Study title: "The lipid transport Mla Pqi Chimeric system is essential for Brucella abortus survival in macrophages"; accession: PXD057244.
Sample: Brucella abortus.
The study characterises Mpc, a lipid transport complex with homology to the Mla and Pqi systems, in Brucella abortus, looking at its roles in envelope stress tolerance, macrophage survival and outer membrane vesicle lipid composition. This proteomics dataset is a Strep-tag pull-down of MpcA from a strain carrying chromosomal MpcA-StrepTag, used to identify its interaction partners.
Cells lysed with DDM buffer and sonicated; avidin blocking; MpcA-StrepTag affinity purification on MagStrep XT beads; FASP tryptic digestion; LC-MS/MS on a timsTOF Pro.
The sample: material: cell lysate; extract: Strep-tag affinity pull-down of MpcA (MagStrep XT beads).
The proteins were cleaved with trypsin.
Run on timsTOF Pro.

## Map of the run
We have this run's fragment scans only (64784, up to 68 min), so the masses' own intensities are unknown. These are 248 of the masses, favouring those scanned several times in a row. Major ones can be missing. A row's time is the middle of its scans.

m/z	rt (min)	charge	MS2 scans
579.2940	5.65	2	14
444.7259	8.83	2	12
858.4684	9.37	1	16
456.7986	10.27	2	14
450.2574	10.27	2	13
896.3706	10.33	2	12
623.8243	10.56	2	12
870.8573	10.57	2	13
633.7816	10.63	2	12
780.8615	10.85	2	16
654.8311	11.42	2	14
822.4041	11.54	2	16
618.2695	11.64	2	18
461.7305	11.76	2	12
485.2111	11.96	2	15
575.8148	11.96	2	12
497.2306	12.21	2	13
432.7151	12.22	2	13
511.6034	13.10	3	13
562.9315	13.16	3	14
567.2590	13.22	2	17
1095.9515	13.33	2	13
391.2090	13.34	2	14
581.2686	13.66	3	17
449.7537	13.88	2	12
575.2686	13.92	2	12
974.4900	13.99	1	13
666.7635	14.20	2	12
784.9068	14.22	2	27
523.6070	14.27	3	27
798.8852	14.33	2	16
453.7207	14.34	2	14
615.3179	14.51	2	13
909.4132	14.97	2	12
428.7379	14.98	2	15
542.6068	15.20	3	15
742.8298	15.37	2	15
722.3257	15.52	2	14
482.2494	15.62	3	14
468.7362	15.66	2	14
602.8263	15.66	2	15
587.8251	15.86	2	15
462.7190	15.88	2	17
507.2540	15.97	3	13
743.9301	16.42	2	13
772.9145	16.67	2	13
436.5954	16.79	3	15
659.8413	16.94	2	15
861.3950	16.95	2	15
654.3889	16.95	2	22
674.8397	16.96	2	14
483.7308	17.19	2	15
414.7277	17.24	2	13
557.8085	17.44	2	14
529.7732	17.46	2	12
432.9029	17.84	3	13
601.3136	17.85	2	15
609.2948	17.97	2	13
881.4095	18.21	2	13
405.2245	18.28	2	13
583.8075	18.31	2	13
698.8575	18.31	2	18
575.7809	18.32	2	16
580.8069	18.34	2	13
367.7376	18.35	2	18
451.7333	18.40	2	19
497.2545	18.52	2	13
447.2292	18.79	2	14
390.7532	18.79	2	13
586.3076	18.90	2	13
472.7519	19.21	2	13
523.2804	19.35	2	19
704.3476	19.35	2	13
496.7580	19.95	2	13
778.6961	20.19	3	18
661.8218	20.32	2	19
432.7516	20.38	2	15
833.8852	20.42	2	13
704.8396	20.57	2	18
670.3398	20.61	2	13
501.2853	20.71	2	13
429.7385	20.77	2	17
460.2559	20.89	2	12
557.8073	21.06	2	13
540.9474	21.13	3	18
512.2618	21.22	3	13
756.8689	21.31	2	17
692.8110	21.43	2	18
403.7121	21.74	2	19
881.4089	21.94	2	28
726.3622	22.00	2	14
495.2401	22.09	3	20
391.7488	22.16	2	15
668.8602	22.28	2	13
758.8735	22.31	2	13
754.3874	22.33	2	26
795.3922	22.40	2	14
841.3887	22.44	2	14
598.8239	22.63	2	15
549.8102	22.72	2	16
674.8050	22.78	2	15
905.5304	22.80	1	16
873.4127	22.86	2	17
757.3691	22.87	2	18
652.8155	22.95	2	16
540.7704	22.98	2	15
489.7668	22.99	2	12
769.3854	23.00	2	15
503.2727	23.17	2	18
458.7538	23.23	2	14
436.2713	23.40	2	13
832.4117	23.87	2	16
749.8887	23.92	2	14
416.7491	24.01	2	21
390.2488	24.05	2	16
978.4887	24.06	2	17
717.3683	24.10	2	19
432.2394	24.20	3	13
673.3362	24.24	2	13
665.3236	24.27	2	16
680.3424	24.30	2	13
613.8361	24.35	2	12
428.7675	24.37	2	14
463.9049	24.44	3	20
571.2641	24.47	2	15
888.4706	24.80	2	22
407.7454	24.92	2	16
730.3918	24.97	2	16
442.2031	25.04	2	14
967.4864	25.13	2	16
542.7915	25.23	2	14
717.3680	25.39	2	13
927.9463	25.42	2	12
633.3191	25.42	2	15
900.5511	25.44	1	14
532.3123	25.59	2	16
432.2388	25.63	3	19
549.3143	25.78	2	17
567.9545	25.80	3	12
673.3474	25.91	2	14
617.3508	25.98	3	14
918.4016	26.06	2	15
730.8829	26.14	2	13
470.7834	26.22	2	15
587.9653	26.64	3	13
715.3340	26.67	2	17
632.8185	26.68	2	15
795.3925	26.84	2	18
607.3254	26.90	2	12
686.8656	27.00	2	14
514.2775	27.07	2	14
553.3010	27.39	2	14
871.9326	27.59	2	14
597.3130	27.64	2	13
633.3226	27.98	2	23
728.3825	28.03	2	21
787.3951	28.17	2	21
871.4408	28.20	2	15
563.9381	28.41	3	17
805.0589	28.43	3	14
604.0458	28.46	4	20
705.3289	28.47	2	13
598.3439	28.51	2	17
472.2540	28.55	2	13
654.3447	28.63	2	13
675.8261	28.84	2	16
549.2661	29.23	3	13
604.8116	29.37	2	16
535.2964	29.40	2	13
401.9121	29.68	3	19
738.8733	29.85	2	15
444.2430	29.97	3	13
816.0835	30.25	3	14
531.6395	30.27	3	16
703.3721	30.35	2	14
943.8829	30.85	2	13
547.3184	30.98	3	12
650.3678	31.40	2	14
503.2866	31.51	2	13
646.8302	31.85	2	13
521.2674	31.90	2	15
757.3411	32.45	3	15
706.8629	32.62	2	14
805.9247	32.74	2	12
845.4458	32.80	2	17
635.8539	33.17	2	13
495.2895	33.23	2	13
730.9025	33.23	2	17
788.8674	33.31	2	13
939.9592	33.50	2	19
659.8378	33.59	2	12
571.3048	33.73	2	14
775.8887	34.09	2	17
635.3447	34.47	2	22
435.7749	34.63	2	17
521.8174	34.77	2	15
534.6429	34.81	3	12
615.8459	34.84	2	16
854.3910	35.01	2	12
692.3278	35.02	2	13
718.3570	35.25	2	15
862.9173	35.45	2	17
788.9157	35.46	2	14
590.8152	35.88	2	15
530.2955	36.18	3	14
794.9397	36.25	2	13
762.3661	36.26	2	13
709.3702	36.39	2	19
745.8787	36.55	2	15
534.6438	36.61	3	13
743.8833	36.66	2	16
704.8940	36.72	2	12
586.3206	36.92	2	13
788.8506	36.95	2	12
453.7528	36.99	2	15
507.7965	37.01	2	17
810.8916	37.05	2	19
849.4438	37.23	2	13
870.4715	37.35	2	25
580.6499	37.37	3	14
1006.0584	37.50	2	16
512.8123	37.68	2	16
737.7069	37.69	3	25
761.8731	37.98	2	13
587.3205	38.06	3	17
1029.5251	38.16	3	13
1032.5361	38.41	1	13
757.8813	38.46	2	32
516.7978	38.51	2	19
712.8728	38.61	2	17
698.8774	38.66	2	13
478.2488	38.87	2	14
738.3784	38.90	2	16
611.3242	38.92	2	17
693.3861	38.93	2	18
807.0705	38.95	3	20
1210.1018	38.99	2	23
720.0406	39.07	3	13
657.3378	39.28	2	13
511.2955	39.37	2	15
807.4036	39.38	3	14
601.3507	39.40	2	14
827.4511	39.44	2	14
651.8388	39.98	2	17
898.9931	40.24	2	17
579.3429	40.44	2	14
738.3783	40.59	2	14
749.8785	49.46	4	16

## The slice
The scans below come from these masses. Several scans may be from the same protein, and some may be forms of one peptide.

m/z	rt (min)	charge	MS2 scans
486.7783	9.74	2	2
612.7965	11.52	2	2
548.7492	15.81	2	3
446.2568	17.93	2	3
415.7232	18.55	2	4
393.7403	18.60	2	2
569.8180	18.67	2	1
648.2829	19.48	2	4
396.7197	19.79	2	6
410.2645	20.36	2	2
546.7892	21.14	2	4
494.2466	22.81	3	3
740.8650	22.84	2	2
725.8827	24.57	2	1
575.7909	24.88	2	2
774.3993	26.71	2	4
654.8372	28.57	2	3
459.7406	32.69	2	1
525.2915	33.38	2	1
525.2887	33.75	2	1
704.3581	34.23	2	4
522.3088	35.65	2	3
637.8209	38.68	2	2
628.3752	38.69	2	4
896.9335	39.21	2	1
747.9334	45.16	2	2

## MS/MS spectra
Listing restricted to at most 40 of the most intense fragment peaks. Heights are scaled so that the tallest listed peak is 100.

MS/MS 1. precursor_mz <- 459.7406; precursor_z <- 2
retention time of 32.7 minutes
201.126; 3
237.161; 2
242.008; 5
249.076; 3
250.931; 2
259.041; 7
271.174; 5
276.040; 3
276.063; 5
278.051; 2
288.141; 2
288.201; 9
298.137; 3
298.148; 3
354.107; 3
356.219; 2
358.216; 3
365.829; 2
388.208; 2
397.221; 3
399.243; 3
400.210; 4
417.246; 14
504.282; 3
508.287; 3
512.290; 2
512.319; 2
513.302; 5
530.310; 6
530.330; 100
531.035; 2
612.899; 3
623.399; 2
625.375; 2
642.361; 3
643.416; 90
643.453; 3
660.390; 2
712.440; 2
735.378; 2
Proposed sequence: DC[Carbamidomethyl]LIELR - near certain, 99%
From: D-amino acid dehydrogenase (dadA, Q579E2)
Assignments:
271.17 → y2-17
276.06 → b2
288.20 → y2
356.22 → int. LIE
417.25 → y3
512.32 → y4-18
513.30 → y4-17
530.33 → y4
643.42 → y5

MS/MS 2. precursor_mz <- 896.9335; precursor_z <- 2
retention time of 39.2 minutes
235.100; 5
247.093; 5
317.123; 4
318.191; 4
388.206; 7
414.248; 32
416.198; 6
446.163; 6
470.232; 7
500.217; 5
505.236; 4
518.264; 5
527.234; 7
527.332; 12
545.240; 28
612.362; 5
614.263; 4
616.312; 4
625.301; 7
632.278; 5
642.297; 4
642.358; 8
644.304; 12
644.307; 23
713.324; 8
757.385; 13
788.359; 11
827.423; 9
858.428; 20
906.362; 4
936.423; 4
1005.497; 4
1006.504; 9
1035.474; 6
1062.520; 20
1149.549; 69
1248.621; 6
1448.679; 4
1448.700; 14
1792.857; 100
Proposed sequence: VGGMAEVSGFTDDLPAAR - near certain, 99%
From: D-amino acid dehydrogenase (dadA, Q579E2)
Assignments:
414.25 → y4
416.20 → b5
527.23 → b6-18
527.33 → y5
545.24 → b6
616.31 → a7
642.36 → y6
644.31 → b7
713.32 → b8-18
757.39 → y7
788.36 → b9
858.43 → y8
1005.50 → y9
1062.52 → y10
1149.55 → y11
1248.62 → y12
1448.70 → y14
1792.86 → p

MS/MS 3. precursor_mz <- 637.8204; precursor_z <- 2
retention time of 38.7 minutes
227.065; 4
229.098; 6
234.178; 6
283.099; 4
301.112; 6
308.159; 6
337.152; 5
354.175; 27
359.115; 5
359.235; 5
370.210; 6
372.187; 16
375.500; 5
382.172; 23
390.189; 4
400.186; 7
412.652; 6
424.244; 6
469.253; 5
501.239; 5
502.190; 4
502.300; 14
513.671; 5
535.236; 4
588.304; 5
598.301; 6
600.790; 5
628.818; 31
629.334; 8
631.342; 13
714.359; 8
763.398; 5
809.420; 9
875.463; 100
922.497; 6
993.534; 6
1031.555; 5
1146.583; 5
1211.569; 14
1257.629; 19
Proposed sequence: QDGVPFEVLDR - near certain, 99%
From: D-amino acid dehydrogenase (dadA, Q579E2)
Assignments:
227.07 → b2-17
301.11 → b3
372.19 → a4
382.17 → b4-18
400.19 → b4
502.30 → y4
628.82 → p-18^2
631.34 → y5
875.46 → y7
1031.56 → y9
1146.58 → y10

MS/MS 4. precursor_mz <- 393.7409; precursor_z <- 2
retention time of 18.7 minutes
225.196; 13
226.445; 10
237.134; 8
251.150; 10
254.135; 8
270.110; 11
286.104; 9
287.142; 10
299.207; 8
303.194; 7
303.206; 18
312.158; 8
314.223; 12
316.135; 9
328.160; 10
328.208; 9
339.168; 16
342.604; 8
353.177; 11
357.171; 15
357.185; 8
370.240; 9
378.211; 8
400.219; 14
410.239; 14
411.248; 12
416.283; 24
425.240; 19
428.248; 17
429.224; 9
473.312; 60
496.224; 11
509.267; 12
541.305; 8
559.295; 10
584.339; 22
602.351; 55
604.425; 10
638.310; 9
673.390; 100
Proposed sequence: IAEGLGVK - near certain, 99%
From: D-amino acid dehydrogenase (dadA, Q579E2)
Assignments:
303.21 → y3
353.18 → b4-18
416.28 → y4
473.31 → y5
541.31 → b6
584.34 → y6-18
602.35 → y6
673.39 → y7

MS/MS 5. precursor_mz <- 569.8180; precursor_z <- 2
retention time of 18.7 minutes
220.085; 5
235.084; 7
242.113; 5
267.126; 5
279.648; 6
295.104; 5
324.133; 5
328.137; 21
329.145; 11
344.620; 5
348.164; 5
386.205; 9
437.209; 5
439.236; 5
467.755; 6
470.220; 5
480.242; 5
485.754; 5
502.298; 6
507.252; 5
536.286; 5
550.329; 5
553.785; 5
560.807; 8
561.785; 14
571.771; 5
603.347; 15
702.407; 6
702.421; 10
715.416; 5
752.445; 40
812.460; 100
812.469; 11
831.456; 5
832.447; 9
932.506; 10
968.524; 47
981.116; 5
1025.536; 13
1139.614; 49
Proposed sequence: LGHEVTVIDR - near certain, 99%
From: D-amino acid dehydrogenase (dadA, Q579E2)
Assignments:
324.13 → int. GHE
386.21 → y3-17
437.21 → b4
502.30 → y4
536.29 → b5
560.81 → p-18^2
603.35 → y5
702.42 → y6
831.46 → y7
968.52 → y8
1025.54 → y9

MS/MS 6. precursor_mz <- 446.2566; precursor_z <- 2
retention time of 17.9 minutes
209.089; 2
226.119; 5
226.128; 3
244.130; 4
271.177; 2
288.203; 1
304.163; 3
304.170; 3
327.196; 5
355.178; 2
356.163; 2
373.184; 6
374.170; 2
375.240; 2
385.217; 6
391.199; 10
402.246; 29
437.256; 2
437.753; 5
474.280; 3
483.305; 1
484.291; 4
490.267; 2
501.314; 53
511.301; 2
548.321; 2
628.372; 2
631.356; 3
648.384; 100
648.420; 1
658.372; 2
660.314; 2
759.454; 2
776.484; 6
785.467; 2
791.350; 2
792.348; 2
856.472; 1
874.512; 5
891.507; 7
Proposed sequence: DKFVGGLR - near certain, 99%
From: D-amino acid dehydrogenase (dadA, Q579E2)
Assignments:
226.12 → b2-18
244.13 → b2
271.18 → y2-17
288.20 → y2
373.18 → b3-18
374.17 → b3-17
375.24 → int. KFV
385.22 → y4-17
391.20 → b3
402.25 → y4
437.26 → p-18^2
484.29 → y5-17
490.27 → b4
501.31 → y5
631.36 → y6-17
648.38 → y6
759.45 → y7-17
776.48 → y7
891.51 → p

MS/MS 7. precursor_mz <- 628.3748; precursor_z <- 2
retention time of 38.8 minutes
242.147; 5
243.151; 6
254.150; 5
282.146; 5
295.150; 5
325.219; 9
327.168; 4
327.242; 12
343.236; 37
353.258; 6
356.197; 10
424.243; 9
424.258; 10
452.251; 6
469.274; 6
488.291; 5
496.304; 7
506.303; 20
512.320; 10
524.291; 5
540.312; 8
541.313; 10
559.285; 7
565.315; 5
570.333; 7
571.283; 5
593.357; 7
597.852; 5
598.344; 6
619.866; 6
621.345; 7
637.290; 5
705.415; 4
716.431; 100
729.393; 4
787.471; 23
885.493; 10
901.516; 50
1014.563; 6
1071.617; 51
Proposed sequence: ALGLNAPIYPVK - near certain, 99%
From: D-amino acid dehydrogenase (dadA, Q579E2)
Assignments:
242.15 → b3
343.24 → y3
452.25 → b5-17
469.27 → b5
506.30 → y4
512.32 → a6
540.31 → b6
619.87 → p-17^2
716.43 → y6
787.47 → y7
901.52 → y8
1071.62 → y10

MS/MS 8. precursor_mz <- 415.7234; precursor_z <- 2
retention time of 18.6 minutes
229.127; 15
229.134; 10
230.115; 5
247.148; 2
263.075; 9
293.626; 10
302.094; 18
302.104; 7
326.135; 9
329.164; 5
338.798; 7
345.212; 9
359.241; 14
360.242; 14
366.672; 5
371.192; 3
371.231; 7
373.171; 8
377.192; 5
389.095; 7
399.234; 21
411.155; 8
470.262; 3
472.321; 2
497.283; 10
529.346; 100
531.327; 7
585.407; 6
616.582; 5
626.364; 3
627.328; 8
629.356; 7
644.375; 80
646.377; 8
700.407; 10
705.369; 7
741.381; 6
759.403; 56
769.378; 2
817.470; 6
Proposed sequence: ADDLGIAR - near certain, 99%
From: D-amino acid dehydrogenase (dadA, Q579E2)
Assignments:
359.24 → y3
399.23 → y4-17
529.35 → y5
626.36 → y6-18
644.38 → y6
759.40 → y7

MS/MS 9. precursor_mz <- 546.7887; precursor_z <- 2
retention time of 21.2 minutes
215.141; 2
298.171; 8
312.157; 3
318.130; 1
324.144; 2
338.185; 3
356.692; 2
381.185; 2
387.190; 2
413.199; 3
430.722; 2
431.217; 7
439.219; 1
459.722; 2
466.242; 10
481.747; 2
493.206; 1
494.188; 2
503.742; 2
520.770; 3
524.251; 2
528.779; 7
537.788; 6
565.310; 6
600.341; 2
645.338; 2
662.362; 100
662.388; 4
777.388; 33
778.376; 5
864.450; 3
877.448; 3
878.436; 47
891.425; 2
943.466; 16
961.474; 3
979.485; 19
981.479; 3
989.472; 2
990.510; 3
Proposed sequence: LTTDPVQYR - near certain, 99%
From: D-amino acid dehydrogenase (dadA, Q579E2)
Assignments:
215.14 → b2
298.17 → b3-18
312.16 → int. DPV
318.13 → int. TTD
338.19 → y2
413.20 → b4-18
430.72 → y7-18^2
431.22 → b4
466.24 → y3
537.79 → p-18^2
565.31 → y4
645.34 → y5-17
662.36 → y5
777.39 → y6
878.44 → y7
961.47 → y8-18
979.49 → y8

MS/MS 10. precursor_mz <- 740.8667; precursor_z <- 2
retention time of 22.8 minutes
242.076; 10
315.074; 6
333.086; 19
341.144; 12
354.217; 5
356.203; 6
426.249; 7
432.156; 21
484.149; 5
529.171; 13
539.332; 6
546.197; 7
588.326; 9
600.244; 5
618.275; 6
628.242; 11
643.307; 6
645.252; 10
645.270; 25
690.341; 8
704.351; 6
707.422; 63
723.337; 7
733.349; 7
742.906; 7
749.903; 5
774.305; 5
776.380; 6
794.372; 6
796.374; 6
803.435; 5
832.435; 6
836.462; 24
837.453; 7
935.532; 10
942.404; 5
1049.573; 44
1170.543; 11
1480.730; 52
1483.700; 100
Proposed sequence: DGC[Carbamidomethyl]VNVEPALAHAK - near certain, 99%
From: D-amino acid dehydrogenase (dadA, Q579E2)
Assignments:
315.07 → b3-18
333.09 → b3
354.22 → y7^2
426.25 → y4
432.16 → b4
529.17 → b5-17
539.33 → y5
546.20 → b5
628.24 → b6-17
645.27 → b6
707.42 → y7
774.31 → b7
836.46 → y8
935.53 → y9
942.40 → b9
1049.57 → y10
1480.73 → p

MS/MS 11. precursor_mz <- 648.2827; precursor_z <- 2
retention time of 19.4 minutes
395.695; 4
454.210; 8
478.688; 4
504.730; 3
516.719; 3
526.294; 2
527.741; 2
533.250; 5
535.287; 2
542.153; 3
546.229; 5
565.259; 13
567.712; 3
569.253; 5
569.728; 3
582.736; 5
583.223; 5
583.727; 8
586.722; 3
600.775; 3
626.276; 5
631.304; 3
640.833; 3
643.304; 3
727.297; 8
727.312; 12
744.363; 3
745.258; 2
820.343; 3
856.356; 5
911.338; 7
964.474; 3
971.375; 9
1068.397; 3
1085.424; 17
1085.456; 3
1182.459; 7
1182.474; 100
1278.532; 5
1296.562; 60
Proposed sequence: LPNDETGDC[Carbamidomethyl]FK - near certain, 99%
From: D-amino acid dehydrogenase (dadA, Q579E2)
Assignments:
454.21 → y3
569.25 → b5
582.74 → y10-18^2
583.22 → y10-17^2
727.31 → b7
856.36 → y7
971.38 → y8
1068.40 → y9-17
1085.42 → y9
1182.47 → y10

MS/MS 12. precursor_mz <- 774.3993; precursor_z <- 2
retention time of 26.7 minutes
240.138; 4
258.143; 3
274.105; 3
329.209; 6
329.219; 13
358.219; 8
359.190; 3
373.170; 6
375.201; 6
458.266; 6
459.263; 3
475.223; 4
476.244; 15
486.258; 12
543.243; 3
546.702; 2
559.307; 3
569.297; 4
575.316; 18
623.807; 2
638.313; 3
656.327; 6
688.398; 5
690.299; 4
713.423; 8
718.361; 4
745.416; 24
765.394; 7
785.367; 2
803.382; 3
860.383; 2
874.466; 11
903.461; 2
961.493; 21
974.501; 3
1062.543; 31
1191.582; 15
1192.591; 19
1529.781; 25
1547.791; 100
Proposed sequence: ISGVETSEGIVTAER - near certain, 99%
From: D-amino acid dehydrogenase (dadA, Q579E2)
Assignments:
240.14 → b3-18
258.14 → b3
274.11 → int. SEG
373.17 → int. SGVE
375.20 → y3
476.24 → y4
486.26 → b5
569.30 → b6-18
575.32 → y5
656.33 → b7-18
688.40 → y6
745.42 → y7
765.39 → p-18^2
785.37 → b8-18
803.38 → b8
860.38 → b9
874.47 → y8
961.49 → y9
1062.54 → y10
1191.58 → y11
1192.59 → y11 13C
1547.79 → p

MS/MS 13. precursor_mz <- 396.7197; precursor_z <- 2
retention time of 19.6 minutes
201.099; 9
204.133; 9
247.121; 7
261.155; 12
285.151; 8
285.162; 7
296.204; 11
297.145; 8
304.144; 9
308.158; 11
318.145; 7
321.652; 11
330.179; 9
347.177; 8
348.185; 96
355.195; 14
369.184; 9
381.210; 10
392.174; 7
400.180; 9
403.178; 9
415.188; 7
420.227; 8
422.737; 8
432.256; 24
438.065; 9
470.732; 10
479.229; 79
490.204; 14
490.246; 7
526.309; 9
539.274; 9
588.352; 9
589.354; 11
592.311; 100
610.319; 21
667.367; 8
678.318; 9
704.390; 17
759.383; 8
Proposed sequence: SLLMSGGK - near certain, 99%
From: D-amino acid dehydrogenase (dadA, Q579E2)
Assignments:
204.13 → y2
261.16 → y3
330.18 → y4-18
348.19 → y4
479.23 → y5
592.31 → y6

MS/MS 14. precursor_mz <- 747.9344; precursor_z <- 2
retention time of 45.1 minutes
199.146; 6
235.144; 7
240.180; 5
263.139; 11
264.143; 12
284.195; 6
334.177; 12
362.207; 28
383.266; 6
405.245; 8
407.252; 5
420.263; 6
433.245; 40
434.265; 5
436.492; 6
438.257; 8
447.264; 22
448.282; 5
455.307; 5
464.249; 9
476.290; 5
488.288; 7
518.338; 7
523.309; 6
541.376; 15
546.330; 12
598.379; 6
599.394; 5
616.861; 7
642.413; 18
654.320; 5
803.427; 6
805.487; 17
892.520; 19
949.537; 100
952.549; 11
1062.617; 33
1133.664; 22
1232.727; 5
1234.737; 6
Proposed sequence: YVVALGSYTPALIK - near certain, 99%
From: D-amino acid dehydrogenase (dadA, Q579E2)
Assignments:
199.15 → int. VV
235.14 → a2
263.14 → b2
284.20 → int. VAL
362.21 → b3
383.27 → int. VVAL
433.25 → b4
518.34 → a5
523.31 → y10-17^2
541.38 → y5
546.33 → b5
616.86 → y12^2
642.41 → y6
805.49 → y7
892.52 → y8
949.54 → y9
1062.62 → y10
1133.66 → y11
1232.73 → y12

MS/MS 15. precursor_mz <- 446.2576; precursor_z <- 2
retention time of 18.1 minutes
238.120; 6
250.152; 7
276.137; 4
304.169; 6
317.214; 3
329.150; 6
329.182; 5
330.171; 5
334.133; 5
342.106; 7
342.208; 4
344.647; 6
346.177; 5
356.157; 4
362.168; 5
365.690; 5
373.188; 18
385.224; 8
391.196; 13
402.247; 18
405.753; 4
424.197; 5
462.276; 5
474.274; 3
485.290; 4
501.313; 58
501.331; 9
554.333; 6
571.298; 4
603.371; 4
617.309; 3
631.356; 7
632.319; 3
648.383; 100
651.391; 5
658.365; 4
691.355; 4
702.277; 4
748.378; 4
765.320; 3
The same precursor as scan 6 and at about the same time. Recurring here: scan 6's b3, y4, y5 and y6.
Proposed sequence: DKFVGGLR - very likely, 90%
From: D-amino acid dehydrogenase (dadA, Q579E2)
Assignments:
373.19 → b3-18
385.22 → y4-17
391.20 → b3
402.25 → y4
501.31 → y5
631.36 → y6-17
648.38 → y6

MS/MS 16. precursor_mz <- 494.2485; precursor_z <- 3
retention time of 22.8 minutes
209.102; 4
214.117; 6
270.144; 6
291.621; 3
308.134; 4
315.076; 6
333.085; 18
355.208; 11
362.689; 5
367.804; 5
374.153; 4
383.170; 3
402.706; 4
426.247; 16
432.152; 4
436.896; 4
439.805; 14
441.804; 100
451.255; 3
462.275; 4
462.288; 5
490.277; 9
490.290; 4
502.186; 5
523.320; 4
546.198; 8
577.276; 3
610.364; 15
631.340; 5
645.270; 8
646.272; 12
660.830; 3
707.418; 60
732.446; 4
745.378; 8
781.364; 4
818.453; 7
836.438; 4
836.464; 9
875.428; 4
Same neutral mass as scan 10, in a different charge state and at about the same time. Recurring here: that scan's b3, b4, b5, b6, y4, y7 and y8.
Proposed sequence: DGC[Carbamidomethyl]VNVEPALAHAK - near certain, 99%
From: D-amino acid dehydrogenase (dadA, Q579E2)
Assignments:
315.08 → b3-18
333.09 → b3
355.21 → y3
426.25 → y4
432.15 → b4
436.90 → y12^3
490.28 → int. PALAH
546.20 → b5
610.36 → y6
645.27 → b6
707.42 → y7
818.45 → y8-18
836.46 → y8

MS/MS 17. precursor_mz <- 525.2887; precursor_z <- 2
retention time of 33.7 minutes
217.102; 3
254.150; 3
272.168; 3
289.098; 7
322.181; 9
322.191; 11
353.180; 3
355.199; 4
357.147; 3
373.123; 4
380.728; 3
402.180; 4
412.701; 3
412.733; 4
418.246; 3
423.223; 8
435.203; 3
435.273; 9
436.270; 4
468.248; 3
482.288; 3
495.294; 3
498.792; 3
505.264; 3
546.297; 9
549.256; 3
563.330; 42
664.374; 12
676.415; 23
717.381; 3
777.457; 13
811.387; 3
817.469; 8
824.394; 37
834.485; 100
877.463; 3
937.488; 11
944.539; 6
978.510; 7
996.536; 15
Proposed sequence: SQGTLQLFR - near certain, 99%
From: D-amino acid dehydrogenase (dadA, Q579E2)
Assignments:
322.19 → y2
418.25 → y3-17
435.27 → y3
563.33 → y4
676.42 → y5
777.46 → y6
834.49 → y7
944.54 → y8-18

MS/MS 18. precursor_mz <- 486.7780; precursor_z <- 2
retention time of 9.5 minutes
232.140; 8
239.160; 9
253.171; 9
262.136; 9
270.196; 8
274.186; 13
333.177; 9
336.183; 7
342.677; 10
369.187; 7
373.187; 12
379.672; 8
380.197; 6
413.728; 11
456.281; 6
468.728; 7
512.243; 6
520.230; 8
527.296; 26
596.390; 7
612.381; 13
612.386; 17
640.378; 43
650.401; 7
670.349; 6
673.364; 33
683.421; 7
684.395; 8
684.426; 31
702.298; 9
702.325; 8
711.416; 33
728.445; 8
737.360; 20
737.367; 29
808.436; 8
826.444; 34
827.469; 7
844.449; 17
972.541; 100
Proposed sequence: LRQELADK - near certain, 98%
From: SyrB family protein, hypothetical (BruAb2_0138, Q579V0)
Assignments:
253.17 → b2-17
262.14 → y2
270.20 → b2
333.18 → y3
413.73 → b7^2
527.30 → b4
612.39 → a5
640.38 → b5
683.42 → a6
711.42 → b6
808.44 → b7-18
826.44 → b7

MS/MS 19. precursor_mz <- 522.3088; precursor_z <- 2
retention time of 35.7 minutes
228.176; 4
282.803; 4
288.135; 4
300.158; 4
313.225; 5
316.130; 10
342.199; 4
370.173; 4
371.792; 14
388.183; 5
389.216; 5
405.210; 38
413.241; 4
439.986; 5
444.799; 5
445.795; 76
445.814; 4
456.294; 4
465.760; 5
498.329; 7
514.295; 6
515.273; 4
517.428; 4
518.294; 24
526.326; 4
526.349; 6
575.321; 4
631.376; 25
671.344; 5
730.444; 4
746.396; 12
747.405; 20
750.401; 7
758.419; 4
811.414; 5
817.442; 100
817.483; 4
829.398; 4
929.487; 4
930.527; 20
Proposed sequence: LLADLISGNK - near certain, 99%
From: D-amino acid dehydrogenase (dadA, Q579E2)
Assignments:
300.16 → int. LAD
388.18 → y4-17
405.21 → y4
413.24 → b4
498.33 → a5
518.29 → y5
526.33 → b5
631.38 → y6
746.40 → y7
817.44 → y8
930.53 → y9

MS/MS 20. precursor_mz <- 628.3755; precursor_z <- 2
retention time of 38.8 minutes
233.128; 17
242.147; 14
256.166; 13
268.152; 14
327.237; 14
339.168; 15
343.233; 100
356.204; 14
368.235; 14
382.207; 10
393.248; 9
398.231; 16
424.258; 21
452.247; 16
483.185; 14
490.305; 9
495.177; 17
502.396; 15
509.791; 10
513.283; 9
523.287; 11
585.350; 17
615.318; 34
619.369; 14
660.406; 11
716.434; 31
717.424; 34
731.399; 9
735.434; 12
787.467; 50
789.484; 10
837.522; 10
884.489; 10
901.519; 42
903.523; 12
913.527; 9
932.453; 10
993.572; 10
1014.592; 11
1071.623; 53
The same precursor as scan 7 and at about the same time. The peaks in common include scan 7's b3, y3, y6, y7, y8 and y10.
Proposed sequence: ALGLNAPIYPVK - near certain, 99%
From: D-amino acid dehydrogenase (dadA, Q579E2)
Assignments:
242.15 → b3
343.23 → y3
452.25 → b5-17
523.29 → b6-17
619.37 → p-18^2
716.43 → y6
787.47 → y7
884.49 → y8-17
901.52 → y8
913.53 → b9
1014.59 → y9
1071.62 → y10

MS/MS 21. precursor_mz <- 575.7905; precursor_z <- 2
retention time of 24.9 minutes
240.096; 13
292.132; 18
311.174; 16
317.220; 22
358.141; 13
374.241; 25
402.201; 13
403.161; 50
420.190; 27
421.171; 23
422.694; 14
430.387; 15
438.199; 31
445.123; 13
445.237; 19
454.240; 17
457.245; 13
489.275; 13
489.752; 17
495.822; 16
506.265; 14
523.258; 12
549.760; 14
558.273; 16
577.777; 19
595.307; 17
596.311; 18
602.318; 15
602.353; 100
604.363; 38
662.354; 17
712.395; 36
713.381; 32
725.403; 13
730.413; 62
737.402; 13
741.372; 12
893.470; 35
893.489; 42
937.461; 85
Proposed sequence: EQYQLDGIGK - near certain, 99%
From: D-amino acid dehydrogenase (dadA, Q579E2)
Assignments:
240.10 → b2-18
292.13 → int. QY
317.22 → y3
374.24 → y4
403.16 → b3-18
420.19 → int. QYQ
421.17 → b3
602.35 → y6
712.40 → y7-18
713.38 → y7-17
730.41 → y7
893.47 → y8

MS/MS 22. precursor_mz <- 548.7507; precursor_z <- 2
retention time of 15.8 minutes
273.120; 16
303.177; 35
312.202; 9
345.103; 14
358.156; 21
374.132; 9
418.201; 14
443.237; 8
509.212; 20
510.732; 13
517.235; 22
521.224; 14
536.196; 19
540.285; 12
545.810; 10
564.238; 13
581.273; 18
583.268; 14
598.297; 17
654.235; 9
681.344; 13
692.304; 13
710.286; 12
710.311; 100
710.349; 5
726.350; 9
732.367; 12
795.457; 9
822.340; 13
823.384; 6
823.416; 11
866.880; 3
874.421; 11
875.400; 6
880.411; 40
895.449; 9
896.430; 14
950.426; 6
Proposed sequence: DTGIEYDQR - near certain, 99%
From: D-amino acid dehydrogenase (dadA, Q579E2)
Assignments:
303.18 → y2
418.20 → y3
521.22 → int. IEYD
536.20 → int. EYDQ
564.24 → y4-17
581.27 → y4
692.30 → y5-18
710.31 → y5
823.38 → y6
880.41 → y7

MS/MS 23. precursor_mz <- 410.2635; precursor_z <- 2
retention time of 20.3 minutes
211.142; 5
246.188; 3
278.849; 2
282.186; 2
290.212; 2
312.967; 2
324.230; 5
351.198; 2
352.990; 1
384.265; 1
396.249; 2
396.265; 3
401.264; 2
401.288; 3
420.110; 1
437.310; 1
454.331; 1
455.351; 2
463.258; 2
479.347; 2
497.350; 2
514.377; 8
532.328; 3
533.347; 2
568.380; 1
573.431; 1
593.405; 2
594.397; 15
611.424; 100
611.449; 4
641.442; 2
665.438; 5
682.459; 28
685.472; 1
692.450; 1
Proposed sequence: HAPLILR - near certain, 99%
From: D-amino acid dehydrogenase (dadA, Q579E2)
Assignments:
324.23 → int. PLI
384.27 → y3-17
401.26 → p-18^2
401.29 → y3
497.35 → y4-17
514.38 → y4
532.33 → b5
594.40 → y5-17
611.42 → y5
665.44 → y6-17
682.46 → y6

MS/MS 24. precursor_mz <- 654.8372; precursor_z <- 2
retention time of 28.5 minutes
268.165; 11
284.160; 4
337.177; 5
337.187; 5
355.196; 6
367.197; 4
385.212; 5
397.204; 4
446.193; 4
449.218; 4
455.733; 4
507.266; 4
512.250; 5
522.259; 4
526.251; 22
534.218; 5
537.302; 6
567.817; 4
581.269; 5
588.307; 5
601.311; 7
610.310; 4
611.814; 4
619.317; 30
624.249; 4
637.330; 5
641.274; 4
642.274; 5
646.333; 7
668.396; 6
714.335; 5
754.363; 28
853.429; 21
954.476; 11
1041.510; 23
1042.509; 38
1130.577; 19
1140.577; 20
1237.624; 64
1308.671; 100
Proposed sequence: APVSTVLDESYK - near certain, 99%
From: D-amino acid dehydrogenase (dadA, Q579E2)
Assignments:
268.17 → b3
284.16 → int. PVS
337.19 → b4-18
355.20 → b4
397.20 → y3
512.25 → y9-18^2
526.25 → y4
537.30 → b6-18
610.31 → y11-18^2
619.32 → y11^2
624.25 → y5-17
641.27 → y5
646.33 → p-17^2
668.40 → b7
754.36 → y6
853.43 → y7
954.48 → y8
1041.51 → y9
1140.58 → y10
1237.62 → y11
1308.67 → p

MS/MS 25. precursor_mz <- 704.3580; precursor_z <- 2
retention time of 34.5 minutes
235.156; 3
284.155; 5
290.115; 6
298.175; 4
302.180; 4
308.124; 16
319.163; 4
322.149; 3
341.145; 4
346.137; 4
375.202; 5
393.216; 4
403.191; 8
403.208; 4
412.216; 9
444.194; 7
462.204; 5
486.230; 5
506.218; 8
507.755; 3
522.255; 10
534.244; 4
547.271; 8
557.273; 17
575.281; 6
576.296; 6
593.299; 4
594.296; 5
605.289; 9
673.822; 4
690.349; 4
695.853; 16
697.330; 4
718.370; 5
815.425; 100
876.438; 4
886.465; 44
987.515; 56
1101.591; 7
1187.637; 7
Proposed sequence: GYSITAPIVDESR - near certain, 99%
From: D-amino acid dehydrogenase (dadA, Q579E2)
Assignments:
290.12 → b3-18
308.12 → b3
403.19 → b4-18
506.22 → y4
522.26 → b5
575.28 → b6-18
593.30 → b6
605.29 → y5
690.35 → b7
695.85 → p-17^2
718.37 → y6
815.43 → y7
886.47 → y8
987.52 → y9
1187.64 → y11

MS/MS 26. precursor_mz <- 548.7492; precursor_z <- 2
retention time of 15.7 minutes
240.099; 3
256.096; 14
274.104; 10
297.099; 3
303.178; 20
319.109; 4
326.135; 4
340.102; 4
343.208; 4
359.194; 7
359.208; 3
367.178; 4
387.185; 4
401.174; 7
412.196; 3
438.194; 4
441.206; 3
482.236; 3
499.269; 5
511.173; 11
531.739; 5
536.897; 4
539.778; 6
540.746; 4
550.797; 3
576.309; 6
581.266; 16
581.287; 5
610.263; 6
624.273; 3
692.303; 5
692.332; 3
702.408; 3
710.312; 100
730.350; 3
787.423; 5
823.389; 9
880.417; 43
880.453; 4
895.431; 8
The same precursor as scan 22 and at about the same time. Recurring here: that scan's y2, y4, y5, y6 and y7.
Proposed sequence: DTGIEYDQR - near certain, 99%
From: D-amino acid dehydrogenase (dadA, Q579E2)
Assignments:
256.10 → b3-18
274.10 → b3
303.18 → y2
359.19 → a4
387.19 → b4
401.17 → y3-17
412.20 → y6^2
482.24 → y8-18^2
581.27 → y4
692.30 → y5-18
710.31 → y5
823.39 → y6
880.42 → y7

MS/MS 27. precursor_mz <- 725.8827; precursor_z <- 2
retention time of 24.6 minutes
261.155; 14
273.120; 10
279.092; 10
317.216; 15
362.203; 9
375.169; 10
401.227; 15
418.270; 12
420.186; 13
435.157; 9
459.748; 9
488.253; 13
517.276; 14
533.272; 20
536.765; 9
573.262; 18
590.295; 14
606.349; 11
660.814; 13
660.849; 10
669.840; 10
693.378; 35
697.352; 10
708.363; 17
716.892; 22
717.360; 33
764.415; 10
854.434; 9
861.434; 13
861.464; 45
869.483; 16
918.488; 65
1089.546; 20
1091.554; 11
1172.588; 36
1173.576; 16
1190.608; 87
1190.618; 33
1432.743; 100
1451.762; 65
Proposed sequence: IFTGNGPASSTTLGK - near certain, 99%
From: SyrB family protein, hypothetical (BruAb2_0138, Q579V0)
Assignments:
261.16 → b2
273.12 → int. TGN
317.22 → y3
362.20 → b3
418.27 → y4
420.19 → int. FTGN
459.75 → y10^2
533.27 → b5
536.77 → y12-17^2
573.26 → b6-17
590.30 → b6
606.35 → y6
660.81 → y14-17^2
693.38 → y7
717.36 → p-17^2
764.42 → y8
861.46 → y9
918.49 → y10
1089.55 → y12
1172.59 → y13-18
1173.58 → y13-17
1190.61 → y13

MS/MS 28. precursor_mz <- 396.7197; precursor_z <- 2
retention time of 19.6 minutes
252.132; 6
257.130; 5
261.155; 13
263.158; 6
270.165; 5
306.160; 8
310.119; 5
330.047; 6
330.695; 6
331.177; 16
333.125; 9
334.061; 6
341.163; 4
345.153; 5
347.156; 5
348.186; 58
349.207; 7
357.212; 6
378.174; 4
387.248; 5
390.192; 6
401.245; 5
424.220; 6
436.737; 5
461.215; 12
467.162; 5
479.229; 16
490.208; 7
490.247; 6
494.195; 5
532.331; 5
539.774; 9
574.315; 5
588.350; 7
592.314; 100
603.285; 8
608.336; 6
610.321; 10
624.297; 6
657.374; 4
Same precursor as scan 13 and at about the same time. Recurring here: that scan's y3, y4, y5 and y6.
Proposed sequence: SLLMSGGK - near certain, 98%
From: D-amino acid dehydrogenase (dadA, Q579E2)
Assignments:
261.16 → y3
333.13 → int. MSGG
348.19 → y4
461.22 → y5-18
479.23 → y5
592.31 → y6

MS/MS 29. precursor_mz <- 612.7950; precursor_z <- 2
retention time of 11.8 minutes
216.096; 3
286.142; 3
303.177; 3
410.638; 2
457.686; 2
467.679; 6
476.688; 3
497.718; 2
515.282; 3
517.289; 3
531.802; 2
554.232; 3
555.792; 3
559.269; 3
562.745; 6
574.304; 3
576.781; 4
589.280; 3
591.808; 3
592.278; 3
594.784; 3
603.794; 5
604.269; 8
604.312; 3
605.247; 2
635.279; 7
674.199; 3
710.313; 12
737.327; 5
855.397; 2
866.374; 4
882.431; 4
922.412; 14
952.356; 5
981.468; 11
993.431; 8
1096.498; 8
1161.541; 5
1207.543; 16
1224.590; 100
Relative to scan 26, this peptide measures about 128.09 Da heavier. Recurring here: scan 26's y2 and y5. Moved by the same mass: scan 26's b4 to 515.28 (b5 here).
Proposed sequence: KDTGIEYDQR - very likely, 90%
From: D-amino acid dehydrogenase (dadA, Q579E2)
Assignments:
303.18 → y2
515.28 → b5
603.79 → p-18^2
710.31 → y5
922.41 → b8
981.47 → y8
1096.50 → y9
1224.59 → p

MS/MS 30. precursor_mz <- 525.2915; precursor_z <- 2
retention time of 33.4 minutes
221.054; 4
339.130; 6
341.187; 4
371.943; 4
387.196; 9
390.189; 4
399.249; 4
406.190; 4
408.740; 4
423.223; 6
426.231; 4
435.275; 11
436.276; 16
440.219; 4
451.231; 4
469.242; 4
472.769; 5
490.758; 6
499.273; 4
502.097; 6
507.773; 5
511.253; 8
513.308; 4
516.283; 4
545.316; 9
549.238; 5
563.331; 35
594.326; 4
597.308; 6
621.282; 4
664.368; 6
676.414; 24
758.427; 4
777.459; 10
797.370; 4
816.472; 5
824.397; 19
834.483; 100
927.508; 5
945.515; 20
Same precursor as scan 17 and at about the same time. Recurring here: that scan's y3, y4, y5, y6 and y7.
Proposed sequence: SQGTLQLFR - near certain, 99%
From: D-amino acid dehydrogenase (dadA, Q579E2)
Assignments:
408.74 → y7-18^2
435.28 → y3
469.24 → b5-18
472.77 → y8-18^2
516.28 → p-18^2
545.32 → y4-18
563.33 → y4
597.31 → b6-18
676.41 → y5
777.46 → y6
816.47 → y7-18
834.48 → y7
945.52 → y8-17

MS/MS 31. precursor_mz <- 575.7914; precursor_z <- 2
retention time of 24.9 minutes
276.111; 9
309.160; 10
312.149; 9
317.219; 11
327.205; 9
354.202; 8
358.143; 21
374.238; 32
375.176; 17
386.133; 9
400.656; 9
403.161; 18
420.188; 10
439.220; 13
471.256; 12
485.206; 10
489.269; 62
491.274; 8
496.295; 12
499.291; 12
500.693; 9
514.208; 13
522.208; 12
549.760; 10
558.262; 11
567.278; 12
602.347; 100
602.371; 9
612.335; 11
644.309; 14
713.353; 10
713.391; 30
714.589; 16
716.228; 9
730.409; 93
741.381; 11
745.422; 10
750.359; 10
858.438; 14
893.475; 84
Same precursor as scan 21 and at about the same time. Recurring here: that scan's y3, y4, y6, y7 and y8.
Proposed sequence: EQYQLDGIGK - near certain, 99%
From: D-amino acid dehydrogenase (dadA, Q579E2)
Assignments:
317.22 → y3
374.24 → y4
403.16 → b3-18
420.19 → int. QYQ
471.26 → y5-18
489.27 → y5
567.28 → p-17^2
602.35 → y6
644.31 → b5-18
713.39 → y7-17
730.41 → y7
893.48 → y8

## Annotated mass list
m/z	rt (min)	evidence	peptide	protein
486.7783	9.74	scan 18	LRQELADK	SyrB family protein, hypothetical (Q579V0)
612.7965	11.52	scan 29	KDTGIEYDQR	dadA
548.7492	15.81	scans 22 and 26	DTGIEYDQR	dadA
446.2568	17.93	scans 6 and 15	DKFVGGLR	dadA
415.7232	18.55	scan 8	ADDLGIAR	dadA
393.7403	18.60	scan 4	IAEGLGVK	dadA
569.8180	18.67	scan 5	LGHEVTVIDR	dadA
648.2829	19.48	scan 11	LPNDETGDC[Carbamidomethyl]FK	dadA
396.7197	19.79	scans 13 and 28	SLLMSGGK	dadA
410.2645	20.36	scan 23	HAPLILR	dadA
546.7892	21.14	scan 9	LTTDPVQYR	dadA
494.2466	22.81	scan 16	DGC[Carbamidomethyl]VNVEPALAHAK	dadA
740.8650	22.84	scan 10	DGC[Carbamidomethyl]VNVEPALAHAK	dadA
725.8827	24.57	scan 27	IFTGNGPASSTTLGK	SyrB family protein, hypothetical (Q579V0)
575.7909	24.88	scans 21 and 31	EQYQLDGIGK	dadA
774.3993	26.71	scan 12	ISGVETSEGIVTAER	dadA
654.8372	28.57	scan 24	APVSTVLDESYK	dadA
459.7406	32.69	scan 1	DC[Carbamidomethyl]LIELR	dadA
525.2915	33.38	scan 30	SQGTLQLFR	dadA
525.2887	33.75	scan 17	SQGTLQLFR	dadA
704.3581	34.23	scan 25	GYSITAPIVDESR	dadA
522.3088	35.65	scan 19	LLADLISGNK	dadA
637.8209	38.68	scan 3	QDGVPFEVLDR	dadA
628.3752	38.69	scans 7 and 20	ALGLNAPIYPVK	dadA
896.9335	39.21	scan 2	VGGMAEVSGFTDDLPAAR	dadA
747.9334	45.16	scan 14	YVVALGSYTPALIK	dadA

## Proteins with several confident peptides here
- Scans 1, 2, 3, 4, 5, 6, 7, 8, 9, 10, 11, 12, 13, 14, 15, 16, 17, 19, 20, 21, 22, 23, 24, 25, 26, 28, 29, 30 and 31: 22 peptides of D-amino acid dehydrogenase (dadA, Q579E2). These scans cover residues 22-31, 72-87, 117-152, 159-202, 210-217, 226-299, 311-328, 393-402 and 407-414 of its 416 residues.
- Scans 18 and 27: 2 peptides of SyrB family protein, hypothetical (BruAb2_0138, Q579V0). These scans cover residues 94-108 and 123-130 of its 145 residues.